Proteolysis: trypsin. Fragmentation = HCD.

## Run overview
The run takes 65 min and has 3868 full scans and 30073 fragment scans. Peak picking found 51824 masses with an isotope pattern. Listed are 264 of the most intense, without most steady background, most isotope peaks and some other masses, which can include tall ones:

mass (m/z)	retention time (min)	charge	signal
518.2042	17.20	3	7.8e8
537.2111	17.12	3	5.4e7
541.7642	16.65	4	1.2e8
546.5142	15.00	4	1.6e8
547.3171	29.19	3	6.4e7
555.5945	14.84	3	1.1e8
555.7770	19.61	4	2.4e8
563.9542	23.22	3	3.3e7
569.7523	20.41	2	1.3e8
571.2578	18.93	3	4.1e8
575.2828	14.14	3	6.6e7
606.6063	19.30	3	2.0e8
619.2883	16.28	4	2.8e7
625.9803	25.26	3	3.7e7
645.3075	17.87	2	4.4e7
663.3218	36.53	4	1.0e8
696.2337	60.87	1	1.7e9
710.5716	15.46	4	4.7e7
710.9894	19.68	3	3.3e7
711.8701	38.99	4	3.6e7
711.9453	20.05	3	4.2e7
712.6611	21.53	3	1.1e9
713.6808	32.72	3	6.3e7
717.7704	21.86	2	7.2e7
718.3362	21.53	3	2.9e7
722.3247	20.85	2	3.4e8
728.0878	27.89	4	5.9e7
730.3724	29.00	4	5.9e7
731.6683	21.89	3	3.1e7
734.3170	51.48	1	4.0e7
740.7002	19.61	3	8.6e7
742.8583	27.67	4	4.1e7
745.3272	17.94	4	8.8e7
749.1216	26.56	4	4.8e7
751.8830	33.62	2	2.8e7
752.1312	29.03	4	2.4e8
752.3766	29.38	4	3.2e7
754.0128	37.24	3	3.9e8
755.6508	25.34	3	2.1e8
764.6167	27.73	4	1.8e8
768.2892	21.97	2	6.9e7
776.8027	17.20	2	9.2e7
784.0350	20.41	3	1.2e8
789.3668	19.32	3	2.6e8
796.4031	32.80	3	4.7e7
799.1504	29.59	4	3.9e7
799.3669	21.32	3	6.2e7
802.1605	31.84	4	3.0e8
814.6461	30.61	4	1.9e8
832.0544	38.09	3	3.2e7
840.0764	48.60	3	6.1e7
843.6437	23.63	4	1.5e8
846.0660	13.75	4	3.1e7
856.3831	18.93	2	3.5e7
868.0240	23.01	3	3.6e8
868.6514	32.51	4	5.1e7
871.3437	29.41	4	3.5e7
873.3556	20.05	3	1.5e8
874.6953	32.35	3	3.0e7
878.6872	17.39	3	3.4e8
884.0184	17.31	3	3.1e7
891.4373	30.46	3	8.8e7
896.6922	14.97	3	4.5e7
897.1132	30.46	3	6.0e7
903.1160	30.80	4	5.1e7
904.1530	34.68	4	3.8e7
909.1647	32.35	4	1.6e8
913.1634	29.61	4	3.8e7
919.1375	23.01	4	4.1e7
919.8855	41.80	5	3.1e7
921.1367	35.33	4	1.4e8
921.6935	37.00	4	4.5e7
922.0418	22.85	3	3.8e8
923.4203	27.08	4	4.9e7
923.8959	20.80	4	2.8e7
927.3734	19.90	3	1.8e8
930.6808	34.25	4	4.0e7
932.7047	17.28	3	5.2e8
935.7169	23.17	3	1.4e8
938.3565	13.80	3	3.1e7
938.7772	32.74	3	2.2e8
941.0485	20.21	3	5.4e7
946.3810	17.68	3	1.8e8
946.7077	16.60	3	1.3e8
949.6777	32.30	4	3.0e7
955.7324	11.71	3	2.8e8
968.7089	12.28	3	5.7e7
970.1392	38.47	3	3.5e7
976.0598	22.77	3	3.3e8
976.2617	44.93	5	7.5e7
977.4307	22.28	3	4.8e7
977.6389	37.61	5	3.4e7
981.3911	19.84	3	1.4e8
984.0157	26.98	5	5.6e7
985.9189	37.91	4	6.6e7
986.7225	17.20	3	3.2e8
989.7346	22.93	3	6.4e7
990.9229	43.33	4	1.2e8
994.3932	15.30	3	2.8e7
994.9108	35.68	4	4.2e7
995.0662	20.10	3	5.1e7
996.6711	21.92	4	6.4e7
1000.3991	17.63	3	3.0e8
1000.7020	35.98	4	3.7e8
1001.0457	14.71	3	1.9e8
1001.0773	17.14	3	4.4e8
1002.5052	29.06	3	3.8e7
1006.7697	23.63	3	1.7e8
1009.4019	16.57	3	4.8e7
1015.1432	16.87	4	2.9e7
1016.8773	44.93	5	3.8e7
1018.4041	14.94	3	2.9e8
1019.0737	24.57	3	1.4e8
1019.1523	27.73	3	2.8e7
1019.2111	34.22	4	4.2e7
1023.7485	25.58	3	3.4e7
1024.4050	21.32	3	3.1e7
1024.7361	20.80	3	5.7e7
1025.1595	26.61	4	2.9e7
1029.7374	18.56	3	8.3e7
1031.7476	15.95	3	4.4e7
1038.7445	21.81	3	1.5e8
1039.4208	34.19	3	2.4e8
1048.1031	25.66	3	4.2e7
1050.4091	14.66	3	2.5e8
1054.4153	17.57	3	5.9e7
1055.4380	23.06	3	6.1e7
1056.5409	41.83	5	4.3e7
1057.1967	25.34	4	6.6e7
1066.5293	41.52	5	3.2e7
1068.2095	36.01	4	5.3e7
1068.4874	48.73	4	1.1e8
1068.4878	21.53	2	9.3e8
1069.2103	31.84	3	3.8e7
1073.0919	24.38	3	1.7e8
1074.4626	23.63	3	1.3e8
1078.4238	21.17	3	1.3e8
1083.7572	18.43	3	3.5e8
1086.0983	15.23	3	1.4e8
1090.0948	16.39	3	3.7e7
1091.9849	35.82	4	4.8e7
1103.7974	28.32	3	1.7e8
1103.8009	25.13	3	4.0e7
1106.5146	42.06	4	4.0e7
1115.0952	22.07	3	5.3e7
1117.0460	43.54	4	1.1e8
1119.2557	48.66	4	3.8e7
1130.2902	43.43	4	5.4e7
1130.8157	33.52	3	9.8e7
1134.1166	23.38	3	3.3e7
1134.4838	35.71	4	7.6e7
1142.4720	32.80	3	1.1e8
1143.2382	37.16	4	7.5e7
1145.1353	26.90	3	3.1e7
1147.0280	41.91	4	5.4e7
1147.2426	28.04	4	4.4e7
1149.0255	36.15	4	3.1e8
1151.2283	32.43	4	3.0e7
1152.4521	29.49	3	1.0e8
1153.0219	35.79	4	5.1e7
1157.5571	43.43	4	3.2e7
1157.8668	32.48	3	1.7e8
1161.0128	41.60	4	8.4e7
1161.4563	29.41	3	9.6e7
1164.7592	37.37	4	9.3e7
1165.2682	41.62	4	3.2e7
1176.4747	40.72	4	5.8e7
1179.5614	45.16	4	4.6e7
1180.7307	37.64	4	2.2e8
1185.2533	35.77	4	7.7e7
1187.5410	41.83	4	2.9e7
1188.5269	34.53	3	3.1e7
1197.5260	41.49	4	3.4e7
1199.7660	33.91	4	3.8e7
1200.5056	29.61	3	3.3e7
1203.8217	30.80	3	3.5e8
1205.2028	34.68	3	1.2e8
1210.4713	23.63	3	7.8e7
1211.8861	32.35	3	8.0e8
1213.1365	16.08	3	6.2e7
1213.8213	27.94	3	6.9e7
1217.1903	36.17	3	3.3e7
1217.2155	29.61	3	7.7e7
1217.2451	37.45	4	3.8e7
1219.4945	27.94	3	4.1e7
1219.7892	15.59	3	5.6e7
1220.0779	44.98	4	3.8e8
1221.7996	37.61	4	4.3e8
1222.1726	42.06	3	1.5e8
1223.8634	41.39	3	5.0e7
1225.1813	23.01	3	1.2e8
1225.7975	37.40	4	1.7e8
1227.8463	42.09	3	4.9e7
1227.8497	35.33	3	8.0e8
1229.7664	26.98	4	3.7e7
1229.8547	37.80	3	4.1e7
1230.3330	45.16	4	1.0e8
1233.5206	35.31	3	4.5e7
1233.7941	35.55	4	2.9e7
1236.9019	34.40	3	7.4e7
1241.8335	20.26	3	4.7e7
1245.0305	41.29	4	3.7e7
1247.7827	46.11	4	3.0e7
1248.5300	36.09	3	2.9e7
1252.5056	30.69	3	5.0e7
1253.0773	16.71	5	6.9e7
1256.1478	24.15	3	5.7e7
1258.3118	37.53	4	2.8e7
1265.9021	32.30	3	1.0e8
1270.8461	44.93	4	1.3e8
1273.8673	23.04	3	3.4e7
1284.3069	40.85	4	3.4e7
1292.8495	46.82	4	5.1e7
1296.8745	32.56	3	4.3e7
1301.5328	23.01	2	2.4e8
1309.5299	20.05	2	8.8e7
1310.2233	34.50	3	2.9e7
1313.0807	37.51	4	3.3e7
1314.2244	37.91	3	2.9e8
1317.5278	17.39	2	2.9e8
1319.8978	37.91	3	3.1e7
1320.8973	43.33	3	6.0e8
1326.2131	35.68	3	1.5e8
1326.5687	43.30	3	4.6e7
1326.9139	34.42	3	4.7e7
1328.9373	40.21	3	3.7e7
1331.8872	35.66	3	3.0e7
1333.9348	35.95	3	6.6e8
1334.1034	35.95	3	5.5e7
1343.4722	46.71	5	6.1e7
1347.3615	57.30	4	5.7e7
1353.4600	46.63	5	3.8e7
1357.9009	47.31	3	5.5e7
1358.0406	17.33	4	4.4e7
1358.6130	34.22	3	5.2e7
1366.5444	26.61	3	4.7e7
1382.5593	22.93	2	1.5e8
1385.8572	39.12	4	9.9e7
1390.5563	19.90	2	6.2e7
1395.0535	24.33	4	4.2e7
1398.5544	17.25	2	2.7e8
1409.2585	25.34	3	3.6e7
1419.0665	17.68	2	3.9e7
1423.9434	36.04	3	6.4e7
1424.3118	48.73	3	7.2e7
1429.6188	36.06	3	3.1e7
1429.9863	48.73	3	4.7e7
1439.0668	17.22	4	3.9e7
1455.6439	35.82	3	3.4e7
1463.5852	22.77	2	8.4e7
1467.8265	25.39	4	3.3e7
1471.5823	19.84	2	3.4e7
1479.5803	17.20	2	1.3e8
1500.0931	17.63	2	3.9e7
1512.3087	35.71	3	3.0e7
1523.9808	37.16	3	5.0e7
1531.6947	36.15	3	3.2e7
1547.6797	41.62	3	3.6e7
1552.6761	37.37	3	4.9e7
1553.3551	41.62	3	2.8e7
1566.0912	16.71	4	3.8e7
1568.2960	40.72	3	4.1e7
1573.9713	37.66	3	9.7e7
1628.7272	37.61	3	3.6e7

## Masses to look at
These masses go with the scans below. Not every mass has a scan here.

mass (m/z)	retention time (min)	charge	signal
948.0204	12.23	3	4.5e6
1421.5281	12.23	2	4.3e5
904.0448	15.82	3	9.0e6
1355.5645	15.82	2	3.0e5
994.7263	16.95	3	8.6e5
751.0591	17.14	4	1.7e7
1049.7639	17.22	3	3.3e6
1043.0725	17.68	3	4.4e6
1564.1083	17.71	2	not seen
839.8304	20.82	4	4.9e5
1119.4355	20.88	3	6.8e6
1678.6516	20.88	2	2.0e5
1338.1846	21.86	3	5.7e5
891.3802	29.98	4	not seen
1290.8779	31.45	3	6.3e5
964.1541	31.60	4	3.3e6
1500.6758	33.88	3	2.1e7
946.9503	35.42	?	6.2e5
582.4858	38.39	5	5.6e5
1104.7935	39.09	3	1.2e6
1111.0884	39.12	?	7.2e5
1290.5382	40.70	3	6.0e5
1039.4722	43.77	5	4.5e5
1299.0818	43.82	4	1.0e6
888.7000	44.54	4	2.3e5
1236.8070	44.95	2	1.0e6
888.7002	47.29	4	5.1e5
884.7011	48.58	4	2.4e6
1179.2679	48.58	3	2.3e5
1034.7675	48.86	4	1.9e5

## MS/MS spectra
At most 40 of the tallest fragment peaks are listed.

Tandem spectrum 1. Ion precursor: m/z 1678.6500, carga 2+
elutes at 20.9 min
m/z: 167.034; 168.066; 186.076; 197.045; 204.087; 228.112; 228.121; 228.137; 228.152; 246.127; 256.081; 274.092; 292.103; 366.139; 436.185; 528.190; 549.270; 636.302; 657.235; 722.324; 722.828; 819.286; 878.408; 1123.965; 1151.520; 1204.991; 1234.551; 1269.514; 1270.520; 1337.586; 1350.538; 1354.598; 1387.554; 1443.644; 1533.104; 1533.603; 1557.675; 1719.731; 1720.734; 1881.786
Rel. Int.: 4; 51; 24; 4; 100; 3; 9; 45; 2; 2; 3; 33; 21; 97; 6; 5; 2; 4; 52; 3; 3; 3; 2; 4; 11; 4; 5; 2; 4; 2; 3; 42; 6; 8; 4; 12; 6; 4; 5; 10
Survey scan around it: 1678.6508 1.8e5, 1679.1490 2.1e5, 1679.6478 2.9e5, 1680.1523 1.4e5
Possible sequences:
- C[Carbamidomethyl]IN[Glycan:HexNAc4Hex5NeuAc2]QSIC[Carbamidomethyl]EK	fairly confident
Matched peaks: 436.185 -> y3; 549.270 -> y4; 636.302 -> y5; 878.408 -> y7; 246.127 -> a2; 168.066 -> HexNAc-2H2O; 186.076 -> HexNAc-H2O; 204.087 -> HexNAc; 274.092 -> NeuAc-H2O; 292.103 -> NeuAc; 366.139 -> HexHexNAc; 528.190 -> Hex2HexNAc; 657.235 -> HexHexNAcNeuAc; 1151.520 -> Y0; 1354.598 -> Y1; 1557.675 -> Y2; 1719.731 -> Y3; 1881.786 -> Y4; 1720.734 -> Y3 iso1

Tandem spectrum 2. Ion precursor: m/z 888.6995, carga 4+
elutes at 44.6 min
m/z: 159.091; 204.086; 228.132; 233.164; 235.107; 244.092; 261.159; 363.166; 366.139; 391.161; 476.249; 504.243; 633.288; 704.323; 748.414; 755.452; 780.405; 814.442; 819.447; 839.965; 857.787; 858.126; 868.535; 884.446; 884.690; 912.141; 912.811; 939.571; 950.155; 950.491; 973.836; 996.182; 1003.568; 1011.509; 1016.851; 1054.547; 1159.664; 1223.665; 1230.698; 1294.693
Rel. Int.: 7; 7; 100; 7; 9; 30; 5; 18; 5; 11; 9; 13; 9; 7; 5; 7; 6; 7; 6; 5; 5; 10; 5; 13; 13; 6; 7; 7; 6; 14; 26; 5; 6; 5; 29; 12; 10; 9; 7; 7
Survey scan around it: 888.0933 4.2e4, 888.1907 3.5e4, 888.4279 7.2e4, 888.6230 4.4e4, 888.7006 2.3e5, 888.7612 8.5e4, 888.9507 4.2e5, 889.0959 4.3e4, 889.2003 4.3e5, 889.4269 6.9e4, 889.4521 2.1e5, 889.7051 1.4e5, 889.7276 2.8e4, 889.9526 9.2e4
Possible sequences:
- AGDFLEANYMNLQRSYTVAIAGYALAQM[Oxidation]GRLK	fairly confident
Matched peaks: 748.414 -> y6; 819.447 -> y7; 1003.568 -> y9; 1223.665 -> y11; 1294.693 -> y12; 839.965 -> y16²⁺; 857.787 -> y23³⁺; 912.141 -> y24³⁺; 950.155 -> y25³⁺; 973.836 -> y26³⁺; 1016.851 -> y27³⁺; 1054.547 -> y28³⁺; 244.092 -> b3; 391.161 -> b4; 504.243 -> b5; 633.288 -> b6; 704.323 -> b7; 755.452 -> y7-CH4SO; 868.535 -> y8-CH4SO; 939.571 -> y9-CH4SO; 1230.698 -> y12-CH4SO; 363.166 -> a4; 476.249 -> a5; 884.446 -> precursor-NH3⁴⁺; 228.132 -> NL internal; 233.164 -> FL-CO internal; 235.107 -> YA internal; 261.159 -> FL internal; 858.126 -> y23³⁺ iso1; 884.690 -> precursor-NH3⁴⁺ iso1; 950.491 -> y25³⁺ iso1

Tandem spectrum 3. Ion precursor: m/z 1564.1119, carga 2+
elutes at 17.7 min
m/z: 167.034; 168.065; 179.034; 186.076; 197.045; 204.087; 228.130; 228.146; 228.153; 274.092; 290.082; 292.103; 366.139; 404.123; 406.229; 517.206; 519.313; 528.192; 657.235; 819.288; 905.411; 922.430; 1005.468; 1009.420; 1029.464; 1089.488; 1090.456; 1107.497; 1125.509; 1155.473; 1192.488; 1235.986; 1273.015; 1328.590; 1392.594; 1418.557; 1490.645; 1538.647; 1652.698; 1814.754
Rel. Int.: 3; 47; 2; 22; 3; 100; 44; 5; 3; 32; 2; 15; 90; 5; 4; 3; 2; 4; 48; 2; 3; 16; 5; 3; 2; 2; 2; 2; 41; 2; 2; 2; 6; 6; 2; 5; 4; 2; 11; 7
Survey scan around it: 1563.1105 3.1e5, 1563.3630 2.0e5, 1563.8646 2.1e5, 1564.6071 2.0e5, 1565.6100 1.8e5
Possible sequences:
- C[Carbamidomethyl]EN[Glycan:HexNAc4Hex5NeuAc2]LTTGK	fairly confident
Matched peaks: 406.229 -> y4; 519.313 -> y5; 290.082 -> b2; 404.123 -> b3; 517.206 -> b4; 168.065 -> HexNAc-2H2O; 186.076 -> HexNAc-H2O; 204.087 -> HexNAc; 274.092 -> NeuAc-H2O; 292.103 -> NeuAc; 366.139 -> HexHexNAc; 528.192 -> Hex2HexNAc; 657.235 -> HexHexNAcNeuAc; 922.430 -> Y0; 1125.509 -> Y1; 1328.590 -> Y2; 1490.645 -> Y3; 1652.698 -> Y4; 1814.754 -> Y5

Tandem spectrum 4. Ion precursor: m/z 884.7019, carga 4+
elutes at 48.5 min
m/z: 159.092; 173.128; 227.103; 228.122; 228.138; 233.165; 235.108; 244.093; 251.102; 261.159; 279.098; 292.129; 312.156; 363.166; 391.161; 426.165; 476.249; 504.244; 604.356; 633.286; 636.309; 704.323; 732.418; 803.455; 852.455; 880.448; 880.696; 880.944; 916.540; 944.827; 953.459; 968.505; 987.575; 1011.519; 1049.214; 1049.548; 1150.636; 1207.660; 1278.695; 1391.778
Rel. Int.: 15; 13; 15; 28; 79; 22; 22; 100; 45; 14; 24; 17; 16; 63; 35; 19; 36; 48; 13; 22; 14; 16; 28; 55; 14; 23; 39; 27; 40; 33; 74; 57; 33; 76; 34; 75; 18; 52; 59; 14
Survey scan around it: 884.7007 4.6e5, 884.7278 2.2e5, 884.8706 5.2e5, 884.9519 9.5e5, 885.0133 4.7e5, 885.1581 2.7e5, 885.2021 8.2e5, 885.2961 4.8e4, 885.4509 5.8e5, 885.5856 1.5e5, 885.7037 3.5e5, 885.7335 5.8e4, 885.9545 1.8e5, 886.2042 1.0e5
Relative to scan 2, the neutral mass is about 15.99 Da lighter. Shared peaks include scan 2's b3, b4, b5, b6 and b7. Shifted by that mass: that scan's y6 to 732.418, y7 to 803.455, y9 to 987.575, y11 to 1207.660, y12 to 1278.695.
Possible sequences:
- AGDFLEANYMNLQRSYTVAIAGYALAQMGRLK	fairly confident
Matched peaks: 604.356 -> y5; 732.418 -> y6; 803.455 -> y7; 916.540 -> y8; 987.575 -> y9; 1150.636 -> y10; 1207.660 -> y11; 1278.695 -> y12; 1391.778 -> y13; 852.455 -> y23³⁺; 944.827 -> y25³⁺; 968.505 -> y26³⁺; 1011.519 -> y27³⁺; 1049.214 -> y28³⁺; 244.093 -> b3; 391.161 -> b4; 504.244 -> b5; 633.286 -> b6; 704.323 -> b7; 363.166 -> a4; 476.249 -> a5; 880.448 -> precursor-NH3⁴⁺; 233.165 -> FL-CO internal; 235.108 -> YA internal; 251.102 -> SY internal; 261.159 -> FL internal; 292.129 -> AGY internal; 880.696 -> precursor-NH3⁴⁺ iso1; 880.944 -> precursor-NH3⁴⁺ iso2; 1049.548 -> y28³⁺ iso1

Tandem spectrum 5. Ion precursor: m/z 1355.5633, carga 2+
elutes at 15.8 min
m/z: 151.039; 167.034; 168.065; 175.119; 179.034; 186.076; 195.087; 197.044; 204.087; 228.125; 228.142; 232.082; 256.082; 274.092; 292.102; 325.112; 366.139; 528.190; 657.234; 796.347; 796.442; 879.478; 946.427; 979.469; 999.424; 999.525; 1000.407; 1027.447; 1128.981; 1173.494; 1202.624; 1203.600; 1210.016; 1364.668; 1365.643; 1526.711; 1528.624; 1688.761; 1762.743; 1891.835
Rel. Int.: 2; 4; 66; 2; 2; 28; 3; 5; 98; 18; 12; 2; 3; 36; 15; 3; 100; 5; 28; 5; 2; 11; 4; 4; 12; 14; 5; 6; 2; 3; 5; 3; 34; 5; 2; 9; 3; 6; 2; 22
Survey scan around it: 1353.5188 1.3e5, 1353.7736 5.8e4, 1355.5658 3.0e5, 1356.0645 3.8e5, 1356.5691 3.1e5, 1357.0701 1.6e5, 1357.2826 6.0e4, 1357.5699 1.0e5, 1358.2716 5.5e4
Possible sequences:
- GHVN[Glycan:HexNAc4Hex5NeuAc1]ITR	fairly confident
Matched peaks: 175.119 -> y1; 195.087 -> b2; 168.065 -> HexNAc-2H2O; 186.076 -> HexNAc-H2O; 204.087 -> HexNAc; 274.092 -> NeuAc-H2O; 292.102 -> NeuAc; 366.139 -> HexHexNAc; 528.190 -> Hex2HexNAc; 657.234 -> HexHexNAcNeuAc; 796.442 -> Y0; 999.525 -> Y1; 1202.624 -> Y2; 1364.668 -> Y3; 1526.711 -> Y4; 1688.761 -> Y5

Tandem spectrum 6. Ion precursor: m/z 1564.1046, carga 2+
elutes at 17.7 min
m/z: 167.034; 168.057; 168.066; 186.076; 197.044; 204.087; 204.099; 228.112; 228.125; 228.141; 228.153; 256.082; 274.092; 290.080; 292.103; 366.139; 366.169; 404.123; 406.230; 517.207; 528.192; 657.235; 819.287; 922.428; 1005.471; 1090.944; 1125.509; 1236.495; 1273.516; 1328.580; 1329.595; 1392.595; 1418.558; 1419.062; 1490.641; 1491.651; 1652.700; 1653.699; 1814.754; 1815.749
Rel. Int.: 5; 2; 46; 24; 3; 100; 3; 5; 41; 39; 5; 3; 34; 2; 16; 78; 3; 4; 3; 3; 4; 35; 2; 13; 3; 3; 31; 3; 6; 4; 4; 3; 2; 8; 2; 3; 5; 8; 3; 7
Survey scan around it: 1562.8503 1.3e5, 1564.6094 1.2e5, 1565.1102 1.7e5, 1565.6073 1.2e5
Possible sequences:
- C[Carbamidomethyl]EN[Glycan:HexNAc4Hex5NeuAc2]LTTGK	fairly confident
Matched peaks: 406.230 -> y4; 290.080 -> b2; 404.123 -> b3; 517.207 -> b4; 168.066 -> HexNAc-2H2O; 186.076 -> HexNAc-H2O; 204.087 -> HexNAc; 274.092 -> NeuAc-H2O; 292.103 -> NeuAc; 366.139 -> HexHexNAc; 528.192 -> Hex2HexNAc; 657.235 -> HexHexNAcNeuAc; 922.428 -> Y0; 1125.509 -> Y1; 1328.580 -> Y2; 1490.641 -> Y3; 1652.700 -> Y4; 1814.754 -> Y5; 1491.651 -> Y3 iso1; 1653.699 -> Y4 iso1

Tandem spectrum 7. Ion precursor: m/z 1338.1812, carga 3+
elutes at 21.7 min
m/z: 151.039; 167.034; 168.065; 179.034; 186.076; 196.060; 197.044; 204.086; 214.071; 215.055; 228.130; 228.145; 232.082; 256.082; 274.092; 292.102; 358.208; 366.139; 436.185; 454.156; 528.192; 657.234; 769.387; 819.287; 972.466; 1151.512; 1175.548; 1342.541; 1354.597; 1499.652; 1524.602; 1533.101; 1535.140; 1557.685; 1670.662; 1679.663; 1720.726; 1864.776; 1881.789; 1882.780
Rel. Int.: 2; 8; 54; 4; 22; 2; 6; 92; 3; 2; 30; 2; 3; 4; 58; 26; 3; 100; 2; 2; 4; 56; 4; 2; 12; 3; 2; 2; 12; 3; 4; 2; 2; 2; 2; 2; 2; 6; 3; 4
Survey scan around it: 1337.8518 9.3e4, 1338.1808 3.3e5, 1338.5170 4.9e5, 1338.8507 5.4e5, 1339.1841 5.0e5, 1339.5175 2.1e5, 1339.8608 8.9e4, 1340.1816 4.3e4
Possible sequences: no peptide assigned

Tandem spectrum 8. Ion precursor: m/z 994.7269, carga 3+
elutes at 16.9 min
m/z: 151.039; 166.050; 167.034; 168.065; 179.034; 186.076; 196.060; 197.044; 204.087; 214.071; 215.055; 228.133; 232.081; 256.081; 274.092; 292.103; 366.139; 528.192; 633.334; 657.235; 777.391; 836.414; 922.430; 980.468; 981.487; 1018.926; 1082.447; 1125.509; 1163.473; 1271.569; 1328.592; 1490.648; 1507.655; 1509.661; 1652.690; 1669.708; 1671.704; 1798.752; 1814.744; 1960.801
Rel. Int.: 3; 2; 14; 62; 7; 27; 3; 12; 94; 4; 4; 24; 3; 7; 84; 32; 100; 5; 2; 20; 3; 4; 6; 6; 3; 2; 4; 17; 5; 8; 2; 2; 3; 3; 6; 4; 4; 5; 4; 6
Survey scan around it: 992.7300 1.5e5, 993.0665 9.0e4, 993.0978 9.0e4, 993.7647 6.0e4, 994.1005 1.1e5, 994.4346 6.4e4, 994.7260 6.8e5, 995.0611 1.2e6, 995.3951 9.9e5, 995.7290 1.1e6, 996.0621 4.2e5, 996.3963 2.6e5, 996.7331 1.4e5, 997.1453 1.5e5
Possible sequences: unassigned

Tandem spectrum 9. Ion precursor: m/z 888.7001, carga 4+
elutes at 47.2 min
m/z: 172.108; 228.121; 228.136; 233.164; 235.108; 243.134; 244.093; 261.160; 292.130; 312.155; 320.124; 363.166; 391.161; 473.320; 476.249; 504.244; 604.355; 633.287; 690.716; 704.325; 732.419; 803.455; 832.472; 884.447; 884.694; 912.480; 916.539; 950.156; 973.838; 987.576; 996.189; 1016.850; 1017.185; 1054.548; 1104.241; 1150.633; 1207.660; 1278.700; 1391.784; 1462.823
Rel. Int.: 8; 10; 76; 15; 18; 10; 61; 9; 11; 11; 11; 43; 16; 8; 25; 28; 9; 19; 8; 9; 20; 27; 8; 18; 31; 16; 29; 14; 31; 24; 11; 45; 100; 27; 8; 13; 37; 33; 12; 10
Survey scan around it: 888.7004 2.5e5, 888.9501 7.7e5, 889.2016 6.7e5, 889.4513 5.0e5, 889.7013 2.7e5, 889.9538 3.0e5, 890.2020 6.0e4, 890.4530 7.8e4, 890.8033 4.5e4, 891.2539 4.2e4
Same precursor as scan 2, but 3 min later. A modification may sit on another residue here, which would move the fragments between the two sites. Recurring here: that scan's b4, b5, b6, b7, y25³⁺, y26³⁺, y27³⁺ and y28³⁺.
Possible sequences:
- AGDFLEANYM[Oxidation]NLQRSYTVAIAGYALAQMGRLK	confident
Matched peaks: 473.320 -> y4; 604.355 -> y5; 732.419 -> y6; 803.455 -> y7; 916.539 -> y8; 987.576 -> y9; 1150.633 -> y10; 1207.660 -> y11; 1278.700 -> y12; 1391.784 -> y13; 1462.823 -> y14; 950.156 -> y25³⁺; 973.838 -> y26³⁺; 1016.850 -> y27³⁺; 1054.548 -> y28³⁺; 244.093 -> b3; 391.161 -> b4; 504.244 -> b5; 633.287 -> b6; 704.325 -> b7; 363.166 -> a4; 476.249 -> a5; 884.447 -> precursor-NH3⁴⁺; 228.136 -> NL internal; 233.164 -> FL-CO internal; 235.108 -> YA internal; 243.134 -> LE internal; 261.160 -> FL internal; 292.130 -> AGY internal; 320.124 -> GDF internal; 884.694 -> precursor-NH3⁴⁺ iso1; 1017.185 -> y27³⁺ iso1

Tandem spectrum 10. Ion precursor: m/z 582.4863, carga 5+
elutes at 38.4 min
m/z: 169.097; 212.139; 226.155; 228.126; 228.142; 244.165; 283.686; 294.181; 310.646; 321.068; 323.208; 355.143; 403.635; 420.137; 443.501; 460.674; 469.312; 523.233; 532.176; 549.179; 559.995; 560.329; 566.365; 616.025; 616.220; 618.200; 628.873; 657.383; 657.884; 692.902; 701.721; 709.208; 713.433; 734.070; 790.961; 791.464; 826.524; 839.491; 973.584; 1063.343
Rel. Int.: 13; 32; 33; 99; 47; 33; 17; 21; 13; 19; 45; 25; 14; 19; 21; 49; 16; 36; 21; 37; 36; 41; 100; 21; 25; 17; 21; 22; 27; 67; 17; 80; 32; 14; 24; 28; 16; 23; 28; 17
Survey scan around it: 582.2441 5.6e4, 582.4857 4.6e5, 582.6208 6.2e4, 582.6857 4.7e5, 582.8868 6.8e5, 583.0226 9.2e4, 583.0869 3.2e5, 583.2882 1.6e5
Possible sequences:
- C[Carbamidomethyl]C[Carbamidomethyl]VEC[Carbamidomethyl]PPC[Carbamidomethyl]PAPPVAGPSVFLFPPKPK	confident
Matched peaks: 244.165 -> y2; 469.312 -> y4; 566.365 -> y5; 283.686 -> y5²⁺; 713.433 -> y6; 826.524 -> y7; 973.584 -> y8; 628.873 -> y11²⁺; 657.383 -> y12²⁺; 692.902 -> y13²⁺; 790.961 -> y15²⁺; 839.491 -> y16²⁺; 559.995 -> y16³⁺; 616.025 -> y18³⁺; 701.721 -> y20³⁺; 734.070 -> y21³⁺; 321.068 -> b2; 420.137 -> b3; 549.179 -> b4; 709.208 -> b5; 1063.343 -> b8; 226.155 -> y2-H2O; 169.097 -> PA internal; 294.181 -> PPV internal; 323.208 -> PPK internal; 355.143 -> C[Carbamidomethyl]PP internal; 523.233 -> PPC[Carbamidomethyl]PA internal; 560.329 -> y16³⁺ iso1; 657.884 -> y12²⁺ iso1; 791.464 -> y15²⁺ iso1

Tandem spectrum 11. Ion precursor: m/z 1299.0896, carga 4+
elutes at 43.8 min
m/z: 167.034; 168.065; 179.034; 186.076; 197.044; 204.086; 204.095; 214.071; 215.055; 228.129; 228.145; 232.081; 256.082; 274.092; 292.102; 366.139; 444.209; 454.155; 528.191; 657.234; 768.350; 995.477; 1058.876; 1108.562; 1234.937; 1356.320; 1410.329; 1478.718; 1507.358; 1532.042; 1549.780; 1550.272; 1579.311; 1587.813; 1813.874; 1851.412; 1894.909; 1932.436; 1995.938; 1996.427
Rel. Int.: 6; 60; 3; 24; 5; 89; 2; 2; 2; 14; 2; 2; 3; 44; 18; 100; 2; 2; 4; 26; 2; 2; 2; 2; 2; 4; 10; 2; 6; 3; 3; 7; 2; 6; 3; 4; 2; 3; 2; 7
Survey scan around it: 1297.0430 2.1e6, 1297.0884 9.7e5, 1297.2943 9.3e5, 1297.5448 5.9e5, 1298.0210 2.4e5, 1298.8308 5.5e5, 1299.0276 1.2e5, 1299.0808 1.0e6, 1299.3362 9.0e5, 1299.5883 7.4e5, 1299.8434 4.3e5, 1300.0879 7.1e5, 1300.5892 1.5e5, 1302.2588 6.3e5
Possible sequences: no peptide assigned

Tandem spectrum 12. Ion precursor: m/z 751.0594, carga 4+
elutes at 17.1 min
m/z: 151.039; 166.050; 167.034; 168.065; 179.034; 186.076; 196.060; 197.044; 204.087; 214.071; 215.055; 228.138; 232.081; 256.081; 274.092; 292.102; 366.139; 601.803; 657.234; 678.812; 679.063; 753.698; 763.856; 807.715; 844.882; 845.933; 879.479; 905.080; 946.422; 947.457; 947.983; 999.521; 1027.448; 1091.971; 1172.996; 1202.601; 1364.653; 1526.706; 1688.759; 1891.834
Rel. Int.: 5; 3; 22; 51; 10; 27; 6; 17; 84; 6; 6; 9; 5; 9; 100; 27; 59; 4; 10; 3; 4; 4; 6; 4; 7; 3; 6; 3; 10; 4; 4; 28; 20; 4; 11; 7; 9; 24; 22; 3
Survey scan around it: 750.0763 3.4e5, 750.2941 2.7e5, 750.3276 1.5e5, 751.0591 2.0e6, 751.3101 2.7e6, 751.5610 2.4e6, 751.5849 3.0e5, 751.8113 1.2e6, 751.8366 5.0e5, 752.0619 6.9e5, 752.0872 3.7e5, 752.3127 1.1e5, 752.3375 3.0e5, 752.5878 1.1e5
Possible sequences: unassigned

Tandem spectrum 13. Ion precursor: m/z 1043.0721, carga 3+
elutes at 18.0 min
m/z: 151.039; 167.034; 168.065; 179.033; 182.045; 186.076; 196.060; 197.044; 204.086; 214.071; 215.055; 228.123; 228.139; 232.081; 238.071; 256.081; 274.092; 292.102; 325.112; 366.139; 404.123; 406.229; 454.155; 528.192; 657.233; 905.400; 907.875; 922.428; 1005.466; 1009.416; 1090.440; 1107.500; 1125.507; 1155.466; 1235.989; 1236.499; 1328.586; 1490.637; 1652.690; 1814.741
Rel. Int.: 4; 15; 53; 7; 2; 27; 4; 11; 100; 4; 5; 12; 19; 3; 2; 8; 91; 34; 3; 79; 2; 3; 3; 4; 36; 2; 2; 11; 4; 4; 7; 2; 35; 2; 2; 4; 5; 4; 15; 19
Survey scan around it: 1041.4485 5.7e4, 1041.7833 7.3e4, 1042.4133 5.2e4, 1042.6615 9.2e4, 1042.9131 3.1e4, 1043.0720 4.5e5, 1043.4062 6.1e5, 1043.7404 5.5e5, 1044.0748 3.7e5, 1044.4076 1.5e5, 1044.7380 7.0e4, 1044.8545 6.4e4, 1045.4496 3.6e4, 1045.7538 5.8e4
Possible sequences:
- C[Carbamidomethyl]EN[Glycan:HexNAc4Hex5NeuAc2]LTTGK	fairly confident
Matched peaks: 406.229 -> y4; 404.123 -> b3; 168.065 -> HexNAc-2H2O; 186.076 -> HexNAc-H2O; 204.086 -> HexNAc; 274.092 -> NeuAc-H2O; 292.102 -> NeuAc; 366.139 -> HexHexNAc; 528.192 -> Hex2HexNAc; 657.233 -> HexHexNAcNeuAc; 907.875 -> Y5²⁺; 922.428 -> Y0; 1125.507 -> Y1; 1328.586 -> Y2; 1490.637 -> Y3; 1652.690 -> Y4; 1814.741 -> Y5

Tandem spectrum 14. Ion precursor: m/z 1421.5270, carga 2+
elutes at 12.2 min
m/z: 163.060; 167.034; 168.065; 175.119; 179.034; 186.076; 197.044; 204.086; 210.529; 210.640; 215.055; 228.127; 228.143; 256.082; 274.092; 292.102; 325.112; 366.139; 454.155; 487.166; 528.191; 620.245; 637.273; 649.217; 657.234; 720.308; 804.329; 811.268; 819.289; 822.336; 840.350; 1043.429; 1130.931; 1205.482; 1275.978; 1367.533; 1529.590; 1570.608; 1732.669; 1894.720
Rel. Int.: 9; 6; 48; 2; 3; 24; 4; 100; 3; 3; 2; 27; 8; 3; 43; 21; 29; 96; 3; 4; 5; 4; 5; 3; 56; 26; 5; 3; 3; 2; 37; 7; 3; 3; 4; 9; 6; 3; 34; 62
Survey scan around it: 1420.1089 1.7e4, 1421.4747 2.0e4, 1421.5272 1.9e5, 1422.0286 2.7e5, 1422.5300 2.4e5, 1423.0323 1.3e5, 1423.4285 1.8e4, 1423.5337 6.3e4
Possible sequences:
- MSFN[Glycan:HexNAc3Hex4NeuAc2]C[Carbamidomethyl]STR	fairly confident
Matched peaks: 175.119 -> y1; 637.273 -> y5; 620.245 -> y5-NH3; 811.268 -> b7-NH3; 168.065 -> HexNAc-2H2O; 186.076 -> HexNAc-H2O; 204.086 -> HexNAc; 274.092 -> NeuAc-H2O; 292.102 -> NeuAc; 366.139 -> HexHexNAc; 528.191 -> Hex2HexNAc; 657.234 -> HexHexNAcNeuAc; 1205.482 -> Y1; 1570.608 -> Y3; 1732.669 -> Y4; 1894.720 -> Y5

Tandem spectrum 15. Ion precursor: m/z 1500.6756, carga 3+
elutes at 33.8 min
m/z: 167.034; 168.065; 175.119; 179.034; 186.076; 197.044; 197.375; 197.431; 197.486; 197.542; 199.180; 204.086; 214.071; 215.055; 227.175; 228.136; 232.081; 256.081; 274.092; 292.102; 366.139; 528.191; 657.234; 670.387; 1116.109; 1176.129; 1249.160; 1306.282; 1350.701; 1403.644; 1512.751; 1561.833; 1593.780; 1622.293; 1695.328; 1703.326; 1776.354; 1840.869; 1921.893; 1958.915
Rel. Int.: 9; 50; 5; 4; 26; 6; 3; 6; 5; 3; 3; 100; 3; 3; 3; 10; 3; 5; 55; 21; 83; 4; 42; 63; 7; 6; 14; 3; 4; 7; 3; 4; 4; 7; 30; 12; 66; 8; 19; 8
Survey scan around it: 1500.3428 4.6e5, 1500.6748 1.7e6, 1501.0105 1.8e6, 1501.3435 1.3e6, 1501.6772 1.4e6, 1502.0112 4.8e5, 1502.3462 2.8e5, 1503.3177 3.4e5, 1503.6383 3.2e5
Possible sequences: no confident match

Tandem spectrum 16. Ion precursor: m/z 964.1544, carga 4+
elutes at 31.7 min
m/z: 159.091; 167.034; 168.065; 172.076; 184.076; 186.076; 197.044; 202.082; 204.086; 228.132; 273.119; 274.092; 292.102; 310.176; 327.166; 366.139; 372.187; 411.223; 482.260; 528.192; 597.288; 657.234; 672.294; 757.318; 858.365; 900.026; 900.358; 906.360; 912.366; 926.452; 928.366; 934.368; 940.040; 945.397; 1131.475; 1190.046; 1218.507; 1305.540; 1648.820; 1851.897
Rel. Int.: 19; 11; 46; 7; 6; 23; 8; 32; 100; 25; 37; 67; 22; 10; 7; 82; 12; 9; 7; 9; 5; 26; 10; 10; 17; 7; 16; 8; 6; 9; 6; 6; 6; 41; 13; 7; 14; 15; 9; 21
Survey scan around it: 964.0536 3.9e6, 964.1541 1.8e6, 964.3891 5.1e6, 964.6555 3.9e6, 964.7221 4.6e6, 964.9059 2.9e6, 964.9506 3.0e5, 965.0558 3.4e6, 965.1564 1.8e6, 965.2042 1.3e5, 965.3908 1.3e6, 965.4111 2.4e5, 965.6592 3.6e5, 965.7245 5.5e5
Possible sequences: unknown

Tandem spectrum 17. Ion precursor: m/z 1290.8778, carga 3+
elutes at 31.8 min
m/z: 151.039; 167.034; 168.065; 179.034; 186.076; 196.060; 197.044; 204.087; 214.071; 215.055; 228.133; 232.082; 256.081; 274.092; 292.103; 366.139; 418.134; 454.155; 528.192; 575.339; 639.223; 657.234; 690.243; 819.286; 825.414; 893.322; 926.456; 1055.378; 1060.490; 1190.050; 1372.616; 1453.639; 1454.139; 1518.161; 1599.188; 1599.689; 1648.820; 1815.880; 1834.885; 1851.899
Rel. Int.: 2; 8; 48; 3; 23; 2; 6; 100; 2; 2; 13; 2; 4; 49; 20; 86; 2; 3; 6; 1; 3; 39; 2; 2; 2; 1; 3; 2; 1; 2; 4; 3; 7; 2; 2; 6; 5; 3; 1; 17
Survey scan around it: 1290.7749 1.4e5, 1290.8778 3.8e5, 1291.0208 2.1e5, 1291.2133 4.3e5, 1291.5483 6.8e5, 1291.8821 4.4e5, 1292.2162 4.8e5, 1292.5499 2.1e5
Possible sequences: no peptide assigned

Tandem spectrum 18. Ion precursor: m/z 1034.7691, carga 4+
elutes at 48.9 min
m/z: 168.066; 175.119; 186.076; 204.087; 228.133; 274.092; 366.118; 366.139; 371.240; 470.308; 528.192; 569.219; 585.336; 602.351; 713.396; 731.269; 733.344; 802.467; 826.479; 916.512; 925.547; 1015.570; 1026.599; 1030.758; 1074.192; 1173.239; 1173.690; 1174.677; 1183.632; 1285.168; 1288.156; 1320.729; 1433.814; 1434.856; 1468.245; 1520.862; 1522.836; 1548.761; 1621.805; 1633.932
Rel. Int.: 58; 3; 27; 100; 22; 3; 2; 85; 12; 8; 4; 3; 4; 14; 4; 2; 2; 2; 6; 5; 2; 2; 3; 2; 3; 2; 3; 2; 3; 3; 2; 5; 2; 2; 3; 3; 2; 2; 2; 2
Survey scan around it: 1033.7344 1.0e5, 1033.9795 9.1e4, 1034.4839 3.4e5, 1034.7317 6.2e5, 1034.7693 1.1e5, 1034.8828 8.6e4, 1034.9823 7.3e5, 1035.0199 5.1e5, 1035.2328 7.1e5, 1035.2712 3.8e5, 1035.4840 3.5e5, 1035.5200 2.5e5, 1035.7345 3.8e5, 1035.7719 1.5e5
Possible sequences:
- NNNEKDM[Oxidation]ALTAFVLISLQEAKDIC[Carbamidomethyl]EEQVNSLPGSITK	tentative
Matched peaks: 602.351 -> y6; 802.467 -> y8; 916.512 -> y9; 1015.570 -> y10; 1288.156 -> b23²⁺; 1074.192 -> b28³⁺

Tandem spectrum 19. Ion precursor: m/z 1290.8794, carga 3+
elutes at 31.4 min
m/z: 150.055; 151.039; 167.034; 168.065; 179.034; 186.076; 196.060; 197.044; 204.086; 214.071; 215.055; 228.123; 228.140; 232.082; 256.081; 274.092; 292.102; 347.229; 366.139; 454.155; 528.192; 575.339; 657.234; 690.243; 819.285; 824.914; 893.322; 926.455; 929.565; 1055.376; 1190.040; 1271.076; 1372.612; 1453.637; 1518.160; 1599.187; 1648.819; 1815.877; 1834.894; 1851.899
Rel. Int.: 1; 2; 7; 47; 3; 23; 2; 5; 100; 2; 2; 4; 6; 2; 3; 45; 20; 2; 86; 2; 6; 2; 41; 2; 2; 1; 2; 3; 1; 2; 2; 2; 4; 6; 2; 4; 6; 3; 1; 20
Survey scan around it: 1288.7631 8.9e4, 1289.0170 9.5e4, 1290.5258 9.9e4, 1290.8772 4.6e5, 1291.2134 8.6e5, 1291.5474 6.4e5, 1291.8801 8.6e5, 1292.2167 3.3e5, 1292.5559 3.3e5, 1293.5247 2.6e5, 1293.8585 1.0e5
Possible sequences:
- NTTC[Carbamidomethyl]QDLQIEVTVK, glycosylated (about 2222 Da of glycan, composition uncertain)	fairly confident
Matched peaks: 347.229 -> y3; 575.339 -> y5; 929.565 -> y8; 168.065 -> HexNAc-2H2O; 186.076 -> HexNAc-H2O; 204.086 -> HexNAc; 274.092 -> NeuAc-H2O; 292.102 -> NeuAc; 366.139 -> HexHexNAc; 528.192 -> Hex2HexNAc; 657.234 -> HexHexNAcNeuAc; 824.914 -> Y0²⁺; 926.455 -> Y1²⁺; 1190.040 -> Y4²⁺; 1271.076 -> Y5²⁺; 1648.819 -> Y0; 1851.899 -> Y1

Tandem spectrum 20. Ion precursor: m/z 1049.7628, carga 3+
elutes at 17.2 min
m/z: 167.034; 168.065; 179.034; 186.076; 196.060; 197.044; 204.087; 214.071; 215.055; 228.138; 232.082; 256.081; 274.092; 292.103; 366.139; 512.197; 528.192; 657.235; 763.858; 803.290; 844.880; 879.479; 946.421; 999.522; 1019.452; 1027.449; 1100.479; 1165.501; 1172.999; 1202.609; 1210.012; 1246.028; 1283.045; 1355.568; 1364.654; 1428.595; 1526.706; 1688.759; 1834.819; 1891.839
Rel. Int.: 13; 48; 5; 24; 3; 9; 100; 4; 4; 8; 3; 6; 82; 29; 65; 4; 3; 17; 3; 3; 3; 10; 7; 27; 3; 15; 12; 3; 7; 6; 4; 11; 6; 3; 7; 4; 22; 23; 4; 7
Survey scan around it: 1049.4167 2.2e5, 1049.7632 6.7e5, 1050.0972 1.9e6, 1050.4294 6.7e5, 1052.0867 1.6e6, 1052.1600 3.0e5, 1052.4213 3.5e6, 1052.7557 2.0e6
Possible sequences: unassigned

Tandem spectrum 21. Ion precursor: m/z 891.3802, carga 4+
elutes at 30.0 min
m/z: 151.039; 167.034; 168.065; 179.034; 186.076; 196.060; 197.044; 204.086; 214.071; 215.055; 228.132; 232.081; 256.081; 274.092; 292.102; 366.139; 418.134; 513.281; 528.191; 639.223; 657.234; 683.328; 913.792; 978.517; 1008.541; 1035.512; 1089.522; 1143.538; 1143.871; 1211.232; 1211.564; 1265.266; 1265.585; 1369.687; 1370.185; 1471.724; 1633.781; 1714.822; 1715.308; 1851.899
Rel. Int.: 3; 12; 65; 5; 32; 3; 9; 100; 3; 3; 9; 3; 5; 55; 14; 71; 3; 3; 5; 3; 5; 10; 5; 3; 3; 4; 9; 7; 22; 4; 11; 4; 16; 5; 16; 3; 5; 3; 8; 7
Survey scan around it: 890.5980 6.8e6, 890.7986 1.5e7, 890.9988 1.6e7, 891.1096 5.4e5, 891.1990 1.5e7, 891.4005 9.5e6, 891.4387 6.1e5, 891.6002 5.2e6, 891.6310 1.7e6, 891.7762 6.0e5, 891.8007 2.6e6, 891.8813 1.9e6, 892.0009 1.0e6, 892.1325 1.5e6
Possible sequences: no confident match

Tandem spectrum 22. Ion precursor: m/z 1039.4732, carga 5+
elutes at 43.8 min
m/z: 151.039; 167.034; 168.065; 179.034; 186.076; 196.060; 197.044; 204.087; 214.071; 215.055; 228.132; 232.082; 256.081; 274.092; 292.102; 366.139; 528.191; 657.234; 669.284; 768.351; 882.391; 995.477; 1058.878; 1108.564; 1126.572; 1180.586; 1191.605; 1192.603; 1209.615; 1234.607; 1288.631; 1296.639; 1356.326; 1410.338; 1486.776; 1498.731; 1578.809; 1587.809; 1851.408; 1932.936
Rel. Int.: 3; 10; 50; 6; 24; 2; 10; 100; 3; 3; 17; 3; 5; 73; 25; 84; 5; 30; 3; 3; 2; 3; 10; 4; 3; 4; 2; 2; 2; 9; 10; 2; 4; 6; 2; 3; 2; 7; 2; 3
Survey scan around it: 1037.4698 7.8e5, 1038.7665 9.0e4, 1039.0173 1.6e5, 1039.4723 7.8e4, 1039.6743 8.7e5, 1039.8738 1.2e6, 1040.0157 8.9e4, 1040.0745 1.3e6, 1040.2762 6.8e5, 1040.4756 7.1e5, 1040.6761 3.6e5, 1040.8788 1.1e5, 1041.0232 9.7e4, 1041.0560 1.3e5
Possible sequences:
- ESVTDHVNLITPLEKPLQNFTLC[Carbamidomethyl]FR, glycosylated (about 2222 Da of glycan, composition uncertain)	fairly confident
Matched peaks: 669.284 -> b6; 768.351 -> b7; 882.391 -> b8; 995.477 -> b9; 1108.564 -> b10; 1209.615 -> b11; 1180.586 -> y9-H2O; 1191.605 -> b11-H2O; 168.065 -> HexNAc-2H2O; 186.076 -> HexNAc-H2O; 204.087 -> HexNAc; 274.092 -> NeuAc-H2O; 292.102 -> NeuAc; 366.139 -> HexHexNAc; 528.191 -> Hex2HexNAc; 657.234 -> HexHexNAcNeuAc; 1058.878 -> Y1³⁺; 1126.572 -> Y2³⁺; 1234.607 -> Y4³⁺; 1587.809 -> Y1²⁺; 1851.408 -> Y4²⁺; 228.132 -> NL internal; 1192.603 -> b11-H2O iso1

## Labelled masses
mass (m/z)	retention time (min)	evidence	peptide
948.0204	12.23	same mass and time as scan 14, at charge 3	MSFN[Glycan:HexNAc3Hex4NeuAc2]C[Carbamidomethyl]STR
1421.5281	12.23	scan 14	MSFN[Glycan:HexNAc3Hex4NeuAc2]C[Carbamidomethyl]STR
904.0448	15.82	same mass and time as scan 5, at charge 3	GHVN[Glycan:HexNAc4Hex5NeuAc1]ITR
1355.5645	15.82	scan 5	GHVN[Glycan:HexNAc4Hex5NeuAc1]ITR
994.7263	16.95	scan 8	unknown
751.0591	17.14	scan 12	unknown
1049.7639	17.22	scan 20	unknown
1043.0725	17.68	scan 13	C[Carbamidomethyl]EN[Glycan:HexNAc4Hex5NeuAc2]LTTGK
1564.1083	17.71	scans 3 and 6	C[Carbamidomethyl]EN[Glycan:HexNAc4Hex5NeuAc2]LTTGK
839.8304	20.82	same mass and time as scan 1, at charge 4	C[Carbamidomethyl]IN[Glycan:HexNAc4Hex5NeuAc2]QSIC[Carbamidomethyl]EK
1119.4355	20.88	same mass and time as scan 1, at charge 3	C[Carbamidomethyl]IN[Glycan:HexNAc4Hex5NeuAc2]QSIC[Carbamidomethyl]EK
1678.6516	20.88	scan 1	C[Carbamidomethyl]IN[Glycan:HexNAc4Hex5NeuAc2]QSIC[Carbamidomethyl]EK
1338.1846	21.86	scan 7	unknown
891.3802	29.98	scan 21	unknown
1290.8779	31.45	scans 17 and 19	NTTC[Carbamidomethyl]QDLQIEVTVK, glycosylated (about 2222 Da of glycan, composition uncertain)
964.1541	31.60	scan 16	unknown
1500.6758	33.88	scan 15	unknown
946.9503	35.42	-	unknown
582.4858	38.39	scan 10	C[Carbamidomethyl]C[Carbamidomethyl]VEC[Carbamidomethyl]PPC[Carbamidomethyl]PAPPVAGPSVFLFPPKPK
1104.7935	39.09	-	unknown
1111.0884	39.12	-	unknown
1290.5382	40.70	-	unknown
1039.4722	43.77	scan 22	ESVTDHVNLITPLEKPLQNFTLC[Carbamidomethyl]FR with an N-glycan of about 2222 Da, composition not settled
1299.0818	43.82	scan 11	unknown
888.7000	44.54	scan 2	AGDFLEANYMNLQRSYTVAIAGYALAQM[Oxidation]GRLK
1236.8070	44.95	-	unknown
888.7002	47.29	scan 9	AGDFLEANYM[Oxidation]NLQRSYTVAIAGYALAQMGRLK
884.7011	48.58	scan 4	AGDFLEANYMNLQRSYTVAIAGYALAQMGRLK
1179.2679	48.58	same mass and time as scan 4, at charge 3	AGDFLEANYMNLQRSYTVAIAGYALAQMGRLK
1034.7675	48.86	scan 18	NNNEKDM[Oxidation]ALTAFVLISLQEAKDIC[Carbamidomethyl]EEQVNSLPGSITK (uncertain)